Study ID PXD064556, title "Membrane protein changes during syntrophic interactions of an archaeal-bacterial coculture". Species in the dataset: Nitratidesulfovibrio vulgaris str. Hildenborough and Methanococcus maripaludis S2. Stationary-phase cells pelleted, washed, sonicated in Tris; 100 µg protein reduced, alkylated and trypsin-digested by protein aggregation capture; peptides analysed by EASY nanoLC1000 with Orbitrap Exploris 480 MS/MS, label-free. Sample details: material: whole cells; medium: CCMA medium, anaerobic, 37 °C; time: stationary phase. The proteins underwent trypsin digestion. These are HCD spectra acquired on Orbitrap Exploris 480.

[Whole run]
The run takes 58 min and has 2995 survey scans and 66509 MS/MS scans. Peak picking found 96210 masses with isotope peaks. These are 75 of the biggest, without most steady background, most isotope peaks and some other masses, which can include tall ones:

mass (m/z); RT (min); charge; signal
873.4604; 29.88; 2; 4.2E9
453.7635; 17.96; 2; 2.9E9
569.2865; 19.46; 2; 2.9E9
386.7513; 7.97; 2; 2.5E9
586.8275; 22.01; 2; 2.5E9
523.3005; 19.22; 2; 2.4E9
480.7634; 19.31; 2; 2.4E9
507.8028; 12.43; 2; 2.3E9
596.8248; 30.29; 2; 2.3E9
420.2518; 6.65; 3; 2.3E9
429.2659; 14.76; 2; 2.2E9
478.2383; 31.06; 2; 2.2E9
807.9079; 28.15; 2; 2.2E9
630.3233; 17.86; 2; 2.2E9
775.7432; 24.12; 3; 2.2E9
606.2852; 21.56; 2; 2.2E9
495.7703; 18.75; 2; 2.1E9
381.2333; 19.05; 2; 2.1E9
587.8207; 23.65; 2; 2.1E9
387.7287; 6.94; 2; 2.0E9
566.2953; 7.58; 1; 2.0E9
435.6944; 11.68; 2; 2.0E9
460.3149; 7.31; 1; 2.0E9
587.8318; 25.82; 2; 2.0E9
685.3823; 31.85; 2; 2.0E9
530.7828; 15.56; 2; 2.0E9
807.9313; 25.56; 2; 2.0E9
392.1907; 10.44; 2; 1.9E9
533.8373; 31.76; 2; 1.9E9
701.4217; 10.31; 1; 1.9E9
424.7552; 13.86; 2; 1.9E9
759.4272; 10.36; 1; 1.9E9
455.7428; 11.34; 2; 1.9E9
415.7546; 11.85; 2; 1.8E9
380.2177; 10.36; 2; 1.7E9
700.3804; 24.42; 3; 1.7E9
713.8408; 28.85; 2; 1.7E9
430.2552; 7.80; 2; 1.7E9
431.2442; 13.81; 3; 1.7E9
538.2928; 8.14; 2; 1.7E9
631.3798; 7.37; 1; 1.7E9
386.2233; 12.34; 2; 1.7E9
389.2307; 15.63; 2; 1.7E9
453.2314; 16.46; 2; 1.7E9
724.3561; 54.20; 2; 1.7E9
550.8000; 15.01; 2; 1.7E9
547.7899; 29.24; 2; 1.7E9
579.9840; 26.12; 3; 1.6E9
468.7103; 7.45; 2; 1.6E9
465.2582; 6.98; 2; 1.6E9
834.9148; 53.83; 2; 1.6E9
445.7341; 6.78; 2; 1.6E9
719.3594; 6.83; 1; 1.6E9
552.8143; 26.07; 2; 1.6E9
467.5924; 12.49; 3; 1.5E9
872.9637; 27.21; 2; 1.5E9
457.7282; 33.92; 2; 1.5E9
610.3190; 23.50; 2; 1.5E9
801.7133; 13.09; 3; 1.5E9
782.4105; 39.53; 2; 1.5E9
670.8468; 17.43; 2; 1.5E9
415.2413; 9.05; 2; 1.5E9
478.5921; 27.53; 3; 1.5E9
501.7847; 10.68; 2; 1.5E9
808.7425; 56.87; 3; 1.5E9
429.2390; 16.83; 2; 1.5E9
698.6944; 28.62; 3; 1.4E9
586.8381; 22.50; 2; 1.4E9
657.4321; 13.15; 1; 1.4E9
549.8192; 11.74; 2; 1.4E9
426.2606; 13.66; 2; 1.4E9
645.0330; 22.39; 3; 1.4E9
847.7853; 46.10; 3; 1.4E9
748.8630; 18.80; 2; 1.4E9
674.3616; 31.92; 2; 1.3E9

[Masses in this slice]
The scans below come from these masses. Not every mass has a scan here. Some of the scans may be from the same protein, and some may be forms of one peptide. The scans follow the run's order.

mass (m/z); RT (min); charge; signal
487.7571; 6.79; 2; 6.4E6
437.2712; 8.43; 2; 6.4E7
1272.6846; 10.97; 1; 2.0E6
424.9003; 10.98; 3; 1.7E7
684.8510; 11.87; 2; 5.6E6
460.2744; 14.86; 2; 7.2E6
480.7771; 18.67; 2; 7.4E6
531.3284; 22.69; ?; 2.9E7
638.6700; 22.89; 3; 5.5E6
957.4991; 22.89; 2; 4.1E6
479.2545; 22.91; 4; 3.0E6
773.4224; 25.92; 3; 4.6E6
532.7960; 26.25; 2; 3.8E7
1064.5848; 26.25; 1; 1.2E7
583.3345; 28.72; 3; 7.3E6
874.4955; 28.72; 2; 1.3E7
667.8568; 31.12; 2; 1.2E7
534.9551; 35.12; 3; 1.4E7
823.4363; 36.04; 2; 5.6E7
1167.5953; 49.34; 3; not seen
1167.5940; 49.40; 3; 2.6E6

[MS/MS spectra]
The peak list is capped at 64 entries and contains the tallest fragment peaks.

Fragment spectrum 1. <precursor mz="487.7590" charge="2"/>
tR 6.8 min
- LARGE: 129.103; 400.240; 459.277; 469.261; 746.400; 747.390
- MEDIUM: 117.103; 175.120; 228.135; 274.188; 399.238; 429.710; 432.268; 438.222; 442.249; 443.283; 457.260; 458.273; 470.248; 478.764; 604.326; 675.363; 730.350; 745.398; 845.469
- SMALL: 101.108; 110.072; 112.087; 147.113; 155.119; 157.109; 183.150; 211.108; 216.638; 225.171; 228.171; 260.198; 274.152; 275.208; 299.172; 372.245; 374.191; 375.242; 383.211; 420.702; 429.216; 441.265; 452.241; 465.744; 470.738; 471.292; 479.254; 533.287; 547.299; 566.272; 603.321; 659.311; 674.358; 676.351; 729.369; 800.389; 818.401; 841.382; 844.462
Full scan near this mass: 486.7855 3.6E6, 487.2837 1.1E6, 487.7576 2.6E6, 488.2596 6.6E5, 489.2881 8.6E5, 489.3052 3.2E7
ID: VQAEDTRR - very strong
Identified fragments:
175.120  y1
432.268  y3
547.299  y4
274.152  y4^2
374.191  y6^2
438.222  y7^2
228.135  b2
299.172  b3
800.389  b7
157.109  y1-H2O
659.311  y5-NH3
729.369  y6-H2O
730.350  y6-NH3
429.216  y7-H2O^2
429.710  y7-NH3^2
211.108  b2-NH3
112.087  imm. R-NH3

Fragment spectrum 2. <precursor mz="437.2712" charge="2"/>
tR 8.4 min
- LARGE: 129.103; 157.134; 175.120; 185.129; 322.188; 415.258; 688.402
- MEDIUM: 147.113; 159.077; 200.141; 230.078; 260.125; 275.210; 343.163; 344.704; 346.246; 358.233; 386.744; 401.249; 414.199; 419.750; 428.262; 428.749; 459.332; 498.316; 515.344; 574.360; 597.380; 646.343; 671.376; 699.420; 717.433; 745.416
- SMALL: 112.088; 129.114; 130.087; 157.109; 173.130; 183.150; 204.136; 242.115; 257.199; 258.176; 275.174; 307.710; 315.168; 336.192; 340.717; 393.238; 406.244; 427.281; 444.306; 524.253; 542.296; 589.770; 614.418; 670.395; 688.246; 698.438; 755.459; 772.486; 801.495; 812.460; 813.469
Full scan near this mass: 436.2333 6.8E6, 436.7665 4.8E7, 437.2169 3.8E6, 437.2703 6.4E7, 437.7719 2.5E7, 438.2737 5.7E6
ID: TGTVALRR - very strong
Identified fragments:
175.120  y1
444.306  y3
515.344  y4
258.176  y4^2
614.418  y5
307.710  y5^2
358.233  y6^2
772.486  y7
386.744  y7^2
159.077  b2
260.125  b3
699.420  b7
157.109  y1-H2O
427.281  y3-NH3
498.316  y4-NH3
597.380  y5-NH3
698.438  y6-NH3
755.459  y7-NH3
242.115  b3-H2O
428.262  parent-H2O^2
112.088  imm. R-NH3
129.114  imm. R

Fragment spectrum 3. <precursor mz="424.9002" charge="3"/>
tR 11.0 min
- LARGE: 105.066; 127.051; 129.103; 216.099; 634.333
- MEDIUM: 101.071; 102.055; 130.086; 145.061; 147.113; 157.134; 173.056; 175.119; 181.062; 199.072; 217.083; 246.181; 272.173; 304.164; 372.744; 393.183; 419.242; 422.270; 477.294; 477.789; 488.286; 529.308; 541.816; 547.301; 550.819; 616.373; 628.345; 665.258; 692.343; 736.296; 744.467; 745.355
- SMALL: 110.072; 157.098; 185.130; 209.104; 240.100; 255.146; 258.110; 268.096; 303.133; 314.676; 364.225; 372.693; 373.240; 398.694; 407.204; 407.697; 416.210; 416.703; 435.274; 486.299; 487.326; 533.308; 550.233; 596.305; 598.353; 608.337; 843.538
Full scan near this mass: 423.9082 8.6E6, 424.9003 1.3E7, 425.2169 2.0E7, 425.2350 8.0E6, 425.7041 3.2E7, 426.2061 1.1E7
ID: GDEQVKEQIVK - very strong
Identified fragments:
147.113  y1
246.181  y2
487.326  y4
616.373  y5
744.467  y6
843.538  y7
422.270  y7^2
486.299  y8^2
550.819  y9^2
608.337  y10^2
173.056  b2
129.103  y1-H2O
130.086  y1-NH3
598.353  y5-H2O
364.225  y6-NH3^2
477.294  y8-H2O^2
477.789  y8-NH3^2
541.816  y9-H2O^2
145.061  a2
101.071  imm. Q
102.055  imm. E
Further peaks fit a co-eluting peptide: SQSQFPR, 2+, precursor 425.22. Ions: y1 175.119, b2 216.099, y2 272.173, b3 303.133, y3 419.242, y4 547.301, y5 634.333

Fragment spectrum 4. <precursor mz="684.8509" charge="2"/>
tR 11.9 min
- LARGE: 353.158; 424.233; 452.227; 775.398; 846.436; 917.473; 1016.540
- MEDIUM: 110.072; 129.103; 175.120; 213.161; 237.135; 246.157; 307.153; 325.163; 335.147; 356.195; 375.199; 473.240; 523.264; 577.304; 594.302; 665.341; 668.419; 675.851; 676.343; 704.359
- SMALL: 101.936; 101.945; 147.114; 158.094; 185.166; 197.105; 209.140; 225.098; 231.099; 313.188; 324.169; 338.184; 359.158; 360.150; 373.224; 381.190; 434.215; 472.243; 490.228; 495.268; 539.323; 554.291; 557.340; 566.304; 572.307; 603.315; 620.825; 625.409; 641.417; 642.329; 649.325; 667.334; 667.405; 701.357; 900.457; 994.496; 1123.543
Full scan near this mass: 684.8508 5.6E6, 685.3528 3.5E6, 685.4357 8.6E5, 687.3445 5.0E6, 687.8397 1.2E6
ID: AGSHVAAATLDEAR - very strong
Identified fragments:
175.120  y1
246.157  y2
375.199  y3
490.228  y4
603.315  y5
704.359  y6
775.398  y7
846.436  y8
917.473  y9
1016.540  y10
577.304  y11^2
620.825  y12^2
649.325  y13^2
353.158  b4
452.227  b5
523.264  b6
594.302  b7
665.341  b8
994.496  b11
1123.543  b12
158.094  y1-NH3
335.147  b4-H2O
434.215  b5-H2O
324.169  b8-H2O^2
325.163  a4
424.233  a5
495.268  a6
566.304  a7
675.851  parent-H2O^2
676.343  parent-NH3^2
197.105  internal-SH-CO
209.140  internal-HV-CO
225.098  internal-SH
237.135  internal-HV
313.188  internal-VAAA
381.190  internal-GSHV
110.072  imm. H

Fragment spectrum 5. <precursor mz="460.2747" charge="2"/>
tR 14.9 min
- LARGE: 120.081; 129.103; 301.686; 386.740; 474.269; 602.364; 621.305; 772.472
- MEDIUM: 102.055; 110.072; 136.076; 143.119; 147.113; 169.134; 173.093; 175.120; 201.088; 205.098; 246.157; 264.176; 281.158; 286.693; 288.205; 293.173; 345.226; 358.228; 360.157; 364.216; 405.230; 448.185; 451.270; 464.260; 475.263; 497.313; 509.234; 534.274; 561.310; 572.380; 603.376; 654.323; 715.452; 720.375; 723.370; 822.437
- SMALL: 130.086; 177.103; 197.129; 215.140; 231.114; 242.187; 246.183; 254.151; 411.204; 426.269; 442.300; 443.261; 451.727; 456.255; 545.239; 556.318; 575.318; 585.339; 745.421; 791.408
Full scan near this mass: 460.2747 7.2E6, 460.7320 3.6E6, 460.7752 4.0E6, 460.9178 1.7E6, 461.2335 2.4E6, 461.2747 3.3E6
ID: FGIKEVAR - very strong
Identified fragments:
175.120  y1
246.157  y2
345.226  y3
474.269  y4
602.364  y5
301.686  y5^2
715.452  y6
358.228  y6^2
772.472  y7
386.740  y7^2
205.098  b2
575.318  b5
745.421  b7
456.255  y4-H2O
585.339  y5-NH3
293.173  y5-NH3^2
364.216  b7-H2O^2
177.103  a2
451.270  parent-H2O^2
242.187  internal-IK
102.055  imm. E
120.081  imm. F

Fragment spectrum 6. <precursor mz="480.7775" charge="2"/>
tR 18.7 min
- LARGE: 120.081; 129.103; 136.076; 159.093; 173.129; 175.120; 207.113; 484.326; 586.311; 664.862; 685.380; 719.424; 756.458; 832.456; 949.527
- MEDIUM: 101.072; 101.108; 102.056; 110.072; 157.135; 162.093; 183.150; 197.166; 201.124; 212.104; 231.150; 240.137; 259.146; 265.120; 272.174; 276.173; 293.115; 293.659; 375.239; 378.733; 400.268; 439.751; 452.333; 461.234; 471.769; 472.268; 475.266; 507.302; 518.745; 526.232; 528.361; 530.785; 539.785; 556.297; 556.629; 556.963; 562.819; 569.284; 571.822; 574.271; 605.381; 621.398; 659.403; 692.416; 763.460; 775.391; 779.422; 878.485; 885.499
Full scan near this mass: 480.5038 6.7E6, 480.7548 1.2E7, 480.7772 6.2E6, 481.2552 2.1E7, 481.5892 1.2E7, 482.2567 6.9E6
ID: KFVPQWR - strong
Identified fragments:
175.120  y1
586.311  y4
293.659  y4^2
685.380  y5
832.456  y6
276.173  b2
375.239  b3
569.284  y4-NH3
259.146  b2-NH3
101.108  a1
471.769  parent-H2O^2
472.268  parent-NH3^2
101.072  imm. Q
120.081  imm. F
159.093  imm. W
Further peaks fit a co-eluting peptide: SFQEVWEKEPMKKPR, 4+, precursor 480.50. Ions: y2 272.174, y3 400.268, y4 528.361, y5 659.403, y6 756.458, y7 885.499

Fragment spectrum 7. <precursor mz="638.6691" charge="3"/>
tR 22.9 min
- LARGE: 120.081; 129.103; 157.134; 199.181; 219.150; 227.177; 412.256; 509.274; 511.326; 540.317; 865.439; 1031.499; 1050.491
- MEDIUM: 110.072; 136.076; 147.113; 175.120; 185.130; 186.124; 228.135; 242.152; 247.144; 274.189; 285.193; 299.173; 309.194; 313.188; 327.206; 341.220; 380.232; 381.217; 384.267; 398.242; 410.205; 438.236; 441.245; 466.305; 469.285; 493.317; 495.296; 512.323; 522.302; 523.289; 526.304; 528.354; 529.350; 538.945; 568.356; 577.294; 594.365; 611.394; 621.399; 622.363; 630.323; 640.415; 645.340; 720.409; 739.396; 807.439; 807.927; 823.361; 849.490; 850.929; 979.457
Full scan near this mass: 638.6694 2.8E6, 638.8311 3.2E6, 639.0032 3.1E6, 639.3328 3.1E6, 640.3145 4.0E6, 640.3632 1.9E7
ID: ALDHLRQDGTYDQILR - strong
Identified fragments:
175.120  y1
529.350  y4
807.439  y6
739.396  y12^2
807.927  y13^2
865.439  y14^2
577.294  y14^3
185.130  b2
384.267  y3-NH3
512.323  y4-NH3
157.134  a2
110.072  imm. H
136.076  imm. Y

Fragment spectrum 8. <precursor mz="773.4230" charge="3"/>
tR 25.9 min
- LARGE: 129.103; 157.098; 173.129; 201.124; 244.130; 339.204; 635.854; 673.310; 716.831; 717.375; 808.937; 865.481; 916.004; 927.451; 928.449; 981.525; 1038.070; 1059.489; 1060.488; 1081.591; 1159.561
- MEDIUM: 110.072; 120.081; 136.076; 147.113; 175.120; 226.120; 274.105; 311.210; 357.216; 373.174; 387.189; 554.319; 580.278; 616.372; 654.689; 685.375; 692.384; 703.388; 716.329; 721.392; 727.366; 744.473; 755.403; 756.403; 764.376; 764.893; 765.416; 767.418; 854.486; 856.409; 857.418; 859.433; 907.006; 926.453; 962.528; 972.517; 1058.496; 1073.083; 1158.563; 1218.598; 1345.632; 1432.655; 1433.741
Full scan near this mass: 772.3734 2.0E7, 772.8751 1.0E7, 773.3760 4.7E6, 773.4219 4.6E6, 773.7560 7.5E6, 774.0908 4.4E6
Relative to scan 3, this peptide measures about 1045.57 Da heavier. The peaks in common include that scan's y1, y5 and y6.
ID: GVSLMTISTRGDEQVKEQIVK - very strong
Identified fragments:
147.113  y1
616.372  y5
744.473  y6
765.416  y13^2
808.937  y14^2
865.481  y15^2
916.004  y16^2
981.525  y17^2
1038.070  y18^2
692.384  y18^3
1081.591  y19^2
721.392  y19^3
157.098  b2
244.130  b3
357.216  b4
907.006  y16-H2O^2
972.517  y17-H2O^2
1073.083  y19-NH3^2
226.120  b3-H2O
339.204  b4-H2O
129.103  a2
767.418  parent-H2O^3
173.129  internal-SL-CO
201.124  internal-SL

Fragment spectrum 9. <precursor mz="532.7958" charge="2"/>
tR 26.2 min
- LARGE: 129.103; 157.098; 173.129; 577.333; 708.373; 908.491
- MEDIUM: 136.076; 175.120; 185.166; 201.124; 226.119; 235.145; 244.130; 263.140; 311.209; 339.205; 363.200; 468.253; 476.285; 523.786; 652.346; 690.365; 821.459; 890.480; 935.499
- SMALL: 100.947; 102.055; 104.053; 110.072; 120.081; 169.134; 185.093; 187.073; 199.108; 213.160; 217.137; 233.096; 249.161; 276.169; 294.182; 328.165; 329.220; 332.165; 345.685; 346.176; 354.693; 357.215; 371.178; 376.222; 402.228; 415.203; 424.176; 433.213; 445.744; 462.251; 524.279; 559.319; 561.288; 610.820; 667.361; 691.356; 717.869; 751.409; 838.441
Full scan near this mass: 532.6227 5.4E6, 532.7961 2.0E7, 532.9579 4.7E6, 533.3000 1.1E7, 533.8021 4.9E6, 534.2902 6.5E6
Relative to scan 8, the neutral mass is about 1253.67 Da lighter. The peaks in common include that scan's b2, b3 and b4. Shifted by that mass, divided by the ion's charge: that scan's y17^2 to 354.693 (y6^2 here).
ID: GVSLMTISTR - very strong
Identified fragments:
175.120  y1
276.169  y2
363.200  y3
476.285  y4
577.333  y5
708.373  y6
354.693  y6^2
821.459  y7
908.491  y8
157.098  b2
244.130  b3
357.215  b4
346.176  y3-NH3
559.319  y5-H2O
690.365  y6-H2O
345.685  y6-H2O^2
402.228  y7-H2O^2
445.744  y8-H2O^2
226.119  b3-H2O
339.205  b4-H2O
129.103  a2
329.220  a4
523.786  parent-H2O^2
524.279  parent-NH3^2
173.129  internal-SL-CO
201.124  internal-SL
233.096  internal-MT
332.165  internal-SLM
433.213  internal-SLMT
104.053  imm. M
Further peaks fit a co-eluting peptide: VYLVGEPSVSFRDK, 3+, precursor 532.62. Ions: b2 263.140, b3 376.222, y5 652.346, y6 751.409, y7 838.441, y8 935.499

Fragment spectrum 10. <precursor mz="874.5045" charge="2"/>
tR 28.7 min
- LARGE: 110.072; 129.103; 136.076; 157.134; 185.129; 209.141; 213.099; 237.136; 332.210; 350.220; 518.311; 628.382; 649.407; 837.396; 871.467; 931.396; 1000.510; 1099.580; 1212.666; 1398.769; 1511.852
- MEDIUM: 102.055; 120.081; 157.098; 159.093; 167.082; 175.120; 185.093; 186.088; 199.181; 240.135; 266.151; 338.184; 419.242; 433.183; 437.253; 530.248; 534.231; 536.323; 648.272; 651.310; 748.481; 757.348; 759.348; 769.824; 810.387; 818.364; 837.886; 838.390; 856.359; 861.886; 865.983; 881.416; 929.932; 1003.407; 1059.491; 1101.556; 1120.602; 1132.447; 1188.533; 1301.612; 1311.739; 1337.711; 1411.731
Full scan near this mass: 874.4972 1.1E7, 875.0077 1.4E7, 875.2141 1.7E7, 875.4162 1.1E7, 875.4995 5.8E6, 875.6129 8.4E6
ID: HVLSVLVENEPGVLSR - strong
Identified fragments:
175.120  y1
628.382  y6
871.467  y8
1000.510  y9
1099.580  y10
1212.666  y11
1311.739  y12
1398.769  y13
1511.852  y14
237.136  b2
350.220  b3
437.253  b4
536.323  b5
649.407  b6
748.481  b7
1120.602  b10
332.210  b3-H2O
419.242  b4-H2O
518.311  b5-H2O
209.141  a2
865.983  parent-NH3^2
129.103  internal-GV-CO
157.098  internal-GV
102.055  imm. E
110.072  imm. H

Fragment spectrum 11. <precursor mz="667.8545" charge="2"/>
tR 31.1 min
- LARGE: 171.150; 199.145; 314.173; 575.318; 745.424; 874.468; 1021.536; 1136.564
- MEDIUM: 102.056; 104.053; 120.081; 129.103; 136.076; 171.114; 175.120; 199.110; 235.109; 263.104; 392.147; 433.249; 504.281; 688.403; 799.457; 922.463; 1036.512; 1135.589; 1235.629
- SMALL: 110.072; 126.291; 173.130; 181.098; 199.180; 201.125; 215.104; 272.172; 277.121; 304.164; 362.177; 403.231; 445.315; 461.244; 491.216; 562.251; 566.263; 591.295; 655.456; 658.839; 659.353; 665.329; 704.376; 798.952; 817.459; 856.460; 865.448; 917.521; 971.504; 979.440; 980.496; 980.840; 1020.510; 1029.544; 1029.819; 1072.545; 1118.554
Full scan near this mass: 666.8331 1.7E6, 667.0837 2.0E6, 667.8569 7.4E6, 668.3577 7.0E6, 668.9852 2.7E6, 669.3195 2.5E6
ID: VVDFEGLATVER - very strong
Identified fragments:
175.120  y1
304.164  y2
403.231  y3
504.281  y4
575.318  y5
688.403  y6
745.424  y7
874.468  y8
1021.536  y9
1136.564  y10
1235.629  y11
199.145  b2
314.173  b3
461.244  b4
856.460  y8-H2O
1118.554  y10-H2O
171.150  a2
433.249  a4
171.114  internal-GL
173.130  internal-TV-CO
201.125  internal-TV
215.104  internal-VD
235.109  internal-DF-CO
263.104  internal-DF
277.121  internal-FE
392.147  internal-DFE
491.216  internal-VDFE
102.056  imm. E
120.081  imm. F

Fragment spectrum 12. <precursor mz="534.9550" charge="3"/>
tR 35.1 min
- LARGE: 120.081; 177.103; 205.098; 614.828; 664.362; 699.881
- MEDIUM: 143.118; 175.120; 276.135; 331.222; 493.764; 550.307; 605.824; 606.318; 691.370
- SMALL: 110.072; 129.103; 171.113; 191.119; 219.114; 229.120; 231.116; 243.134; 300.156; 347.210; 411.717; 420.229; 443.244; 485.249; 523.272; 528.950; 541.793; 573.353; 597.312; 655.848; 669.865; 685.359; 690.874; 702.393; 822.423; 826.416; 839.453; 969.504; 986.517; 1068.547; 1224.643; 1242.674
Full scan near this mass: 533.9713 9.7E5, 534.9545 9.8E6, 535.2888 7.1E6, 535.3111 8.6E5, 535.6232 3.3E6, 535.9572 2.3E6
ID: GFAVELFHELERR - very strong
Identified fragments:
175.120  y1
331.222  y2
573.353  y4
702.393  y5
839.453  y6
420.229  y6^2
986.517  y7
493.764  y7^2
550.307  y8^2
614.828  y9^2
664.362  y10^2
443.244  y10^3
699.881  y11^2
205.098  b2
276.135  b3
685.359  y5-NH3
822.423  y6-NH3
411.717  y6-NH3^2
485.249  y7-NH3^2
541.793  y8-NH3^2
605.824  y9-H2O^2
606.318  y9-NH3^2
655.848  y10-NH3^2
690.874  y11-H2O^2
691.370  y11-NH3^2
177.103  a2
528.950  parent-H2O^3
143.118  internal-AV-CO
171.113  internal-AV
191.119  internal-FA-CO
219.114  internal-FA
229.120  internal-VE
243.134  internal-EL
300.156  internal-AVE
110.072  imm. H
120.081  imm. F

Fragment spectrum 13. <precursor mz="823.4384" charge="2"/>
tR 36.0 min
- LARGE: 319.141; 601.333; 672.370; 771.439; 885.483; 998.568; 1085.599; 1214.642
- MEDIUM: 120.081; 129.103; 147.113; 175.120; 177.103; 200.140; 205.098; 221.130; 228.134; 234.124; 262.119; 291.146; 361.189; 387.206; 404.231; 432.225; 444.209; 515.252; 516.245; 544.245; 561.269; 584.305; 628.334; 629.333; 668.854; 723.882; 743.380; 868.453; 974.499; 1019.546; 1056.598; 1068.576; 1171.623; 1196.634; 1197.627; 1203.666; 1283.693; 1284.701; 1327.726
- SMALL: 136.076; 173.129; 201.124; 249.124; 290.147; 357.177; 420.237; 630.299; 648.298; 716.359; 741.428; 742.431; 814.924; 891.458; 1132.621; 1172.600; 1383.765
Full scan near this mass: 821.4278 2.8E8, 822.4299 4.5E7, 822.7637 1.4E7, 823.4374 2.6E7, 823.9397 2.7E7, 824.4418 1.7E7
ID: GFNIESLNVAPTLDR - very strong
Identified fragments:
175.120  y1
290.147  y2
601.333  y5
672.370  y6
771.439  y7
885.483  y8
998.568  y9
1085.599  y10
1214.642  y11
1327.726  y12
205.098  b2
319.141  b3
432.225  b4
561.269  b5
648.298  b6
974.499  b9
584.305  y5-NH3
868.453  y8-NH3
1068.576  y10-NH3
1196.634  y11-H2O
544.245  b5-NH3
743.380  b7-H2O
177.103  a2
291.146  a3
404.231  a4
814.924  parent-NH3^2
200.140  internal-NI-CO
228.134  internal-NI
234.124  internal-FN-CO
262.119  internal-FN
357.177  internal-NIE
120.081  imm. F
1197.627  y11-H2O iso1
Further peaks fit a co-eluting peptide: SLNEAIKEEIEMIK, 2+, precursor 823.95. Ions: y1 147.113, b2 201.124, b4 444.209, b5 515.252, b6 628.334, y7 891.458, y8 1019.546, y10 1203.666

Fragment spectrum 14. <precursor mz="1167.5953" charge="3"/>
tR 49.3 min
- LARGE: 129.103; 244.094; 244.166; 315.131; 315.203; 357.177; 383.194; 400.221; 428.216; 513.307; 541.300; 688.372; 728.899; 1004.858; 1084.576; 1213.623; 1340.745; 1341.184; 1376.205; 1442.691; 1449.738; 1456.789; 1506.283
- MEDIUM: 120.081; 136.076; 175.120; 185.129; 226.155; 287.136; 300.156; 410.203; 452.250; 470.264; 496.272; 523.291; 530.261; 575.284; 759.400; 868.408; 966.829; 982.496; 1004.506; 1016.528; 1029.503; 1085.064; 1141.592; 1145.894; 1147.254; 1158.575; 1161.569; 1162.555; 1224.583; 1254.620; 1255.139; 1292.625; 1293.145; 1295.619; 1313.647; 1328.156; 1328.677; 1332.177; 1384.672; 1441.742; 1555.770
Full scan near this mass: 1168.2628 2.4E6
ID: VWFVGPIWVEDDYFYKKAGSPVAAATLDEAR - strong
Identified fragments:
175.120  y1
1016.528  y10
1456.789  y15
728.899  y15^2
1084.576  b9
1213.623  b10
1328.677  b11
1292.625  b22^2
1328.156  b23^2
1449.738  b26^2
1506.283  b27^2
1161.569  parent-H2O^3
120.081  imm. F
136.076  imm. Y

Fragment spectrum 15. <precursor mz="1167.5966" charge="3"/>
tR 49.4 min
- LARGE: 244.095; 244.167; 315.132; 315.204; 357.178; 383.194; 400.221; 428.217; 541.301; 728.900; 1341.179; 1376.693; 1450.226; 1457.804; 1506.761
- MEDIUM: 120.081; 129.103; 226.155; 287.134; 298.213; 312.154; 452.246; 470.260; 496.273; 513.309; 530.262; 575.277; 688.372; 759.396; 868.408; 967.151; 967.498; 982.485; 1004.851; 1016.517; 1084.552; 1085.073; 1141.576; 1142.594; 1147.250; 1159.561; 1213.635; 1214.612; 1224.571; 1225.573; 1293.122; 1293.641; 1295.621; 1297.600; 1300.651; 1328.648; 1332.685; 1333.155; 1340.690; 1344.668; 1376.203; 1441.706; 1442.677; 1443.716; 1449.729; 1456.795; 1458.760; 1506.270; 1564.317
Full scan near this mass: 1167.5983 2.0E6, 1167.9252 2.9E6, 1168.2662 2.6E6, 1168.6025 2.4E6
Same precursor as scan 14 and at about the same time. Recurring here: that scan's b10, b11, b26^2, b27^2, y10, y15 and y15^2.
ID: VWFVGPIWVEDDYFYKKAGSPVAAATLDEAR - weak; alternatively TAATLNAAPAPPSHAEGEASAPHDGAHGAESIRLPK isolated at M+1 - very weak
The evidence is split between these peptides.
Identified fragments (top candidate):
1016.517  y10
1456.795  y15
728.900  y15^2
1213.635  b10
1328.648  b11
1443.716  b12
1449.729  b26^2
1506.270  b27^2
120.081  imm. F
1457.804  y15 iso1

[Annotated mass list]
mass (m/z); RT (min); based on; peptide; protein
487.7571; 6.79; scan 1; VQAEDTRR; ilvN-2
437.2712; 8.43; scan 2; TGTVALRR; ilvN-2
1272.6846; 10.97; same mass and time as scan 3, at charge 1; GDEQVKEQIVK; ilvN-2
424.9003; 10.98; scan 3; GDEQVKEQIVK; ilvN-2
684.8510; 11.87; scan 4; AGSHVAAATLDEAR; Solute-binding protein family 3/N-terminal domain-containing protein (Q72C96)
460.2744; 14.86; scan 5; FGIKEVAR; ilvN-2
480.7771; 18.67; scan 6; KFVPQWR; Solute-binding protein family 3/N-terminal domain-containing protein (Q72C96)
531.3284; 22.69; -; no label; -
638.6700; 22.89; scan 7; ALDHLRQDGTYDQILR; Solute-binding protein family 3/N-terminal domain-containing protein (Q72C96)
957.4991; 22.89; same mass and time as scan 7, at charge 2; ALDHLRQDGTYDQILR; Solute-binding protein family 3/N-terminal domain-containing protein (Q72C96)
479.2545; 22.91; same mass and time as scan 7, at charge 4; ALDHLRQDGTYDQILR; Solute-binding protein family 3/N-terminal domain-containing protein (Q72C96)
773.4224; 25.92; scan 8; GVSLMTISTRGDEQVKEQIVK; ilvN-2
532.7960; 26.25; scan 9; GVSLMTISTR; ilvN-2
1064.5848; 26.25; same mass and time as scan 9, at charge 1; GVSLMTISTR; ilvN-2
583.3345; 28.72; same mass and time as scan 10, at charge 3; HVLSVLVENEPGVLSR; ilvN-2
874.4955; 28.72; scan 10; HVLSVLVENEPGVLSR; ilvN-2
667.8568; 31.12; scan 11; VVDFEGLATVER; ilvN-2
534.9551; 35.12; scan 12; GFAVELFHELERR; Solute-binding protein family 3/N-terminal domain-containing protein (Q72C96)
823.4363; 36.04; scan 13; GFNIESLNVAPTLDR; ilvN-2
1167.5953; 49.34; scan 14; VWFVGPIWVEDDYFYKKAGSPVAAATLDEAR; a variant or close relative of Solute-binding protein family 3/N-terminal domain-containing protein (Q72C96)
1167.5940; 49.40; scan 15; VWFVGPIWVEDDYFYKKAGSPVAAATLDEAR (uncertain); a variant or close relative of Solute-binding protein family 3/N-terminal domain-containing protein (Q72C96), if the peptide is right

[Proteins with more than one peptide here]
- Scans 1, 2, 3, 5, 8, 9, 10, 11 and 13: 9 peptides of Acetolactate synthase small subunit (ilvN-2, Q72CA7, Nitratidesulfovibrio vulgaris). These scans cover residues 3-18, 27-62, 73-84, 91-98 and 141-156 of its 162 residues.
- Scans 4, 6, 7, 12 and 14: 5 peptides of Solute-binding protein family 3/N-terminal domain-containing protein (DVU_1388, Q72C96, Nitratidesulfovibrio vulgaris) or of its close relatives. Scan 15 may belong here too.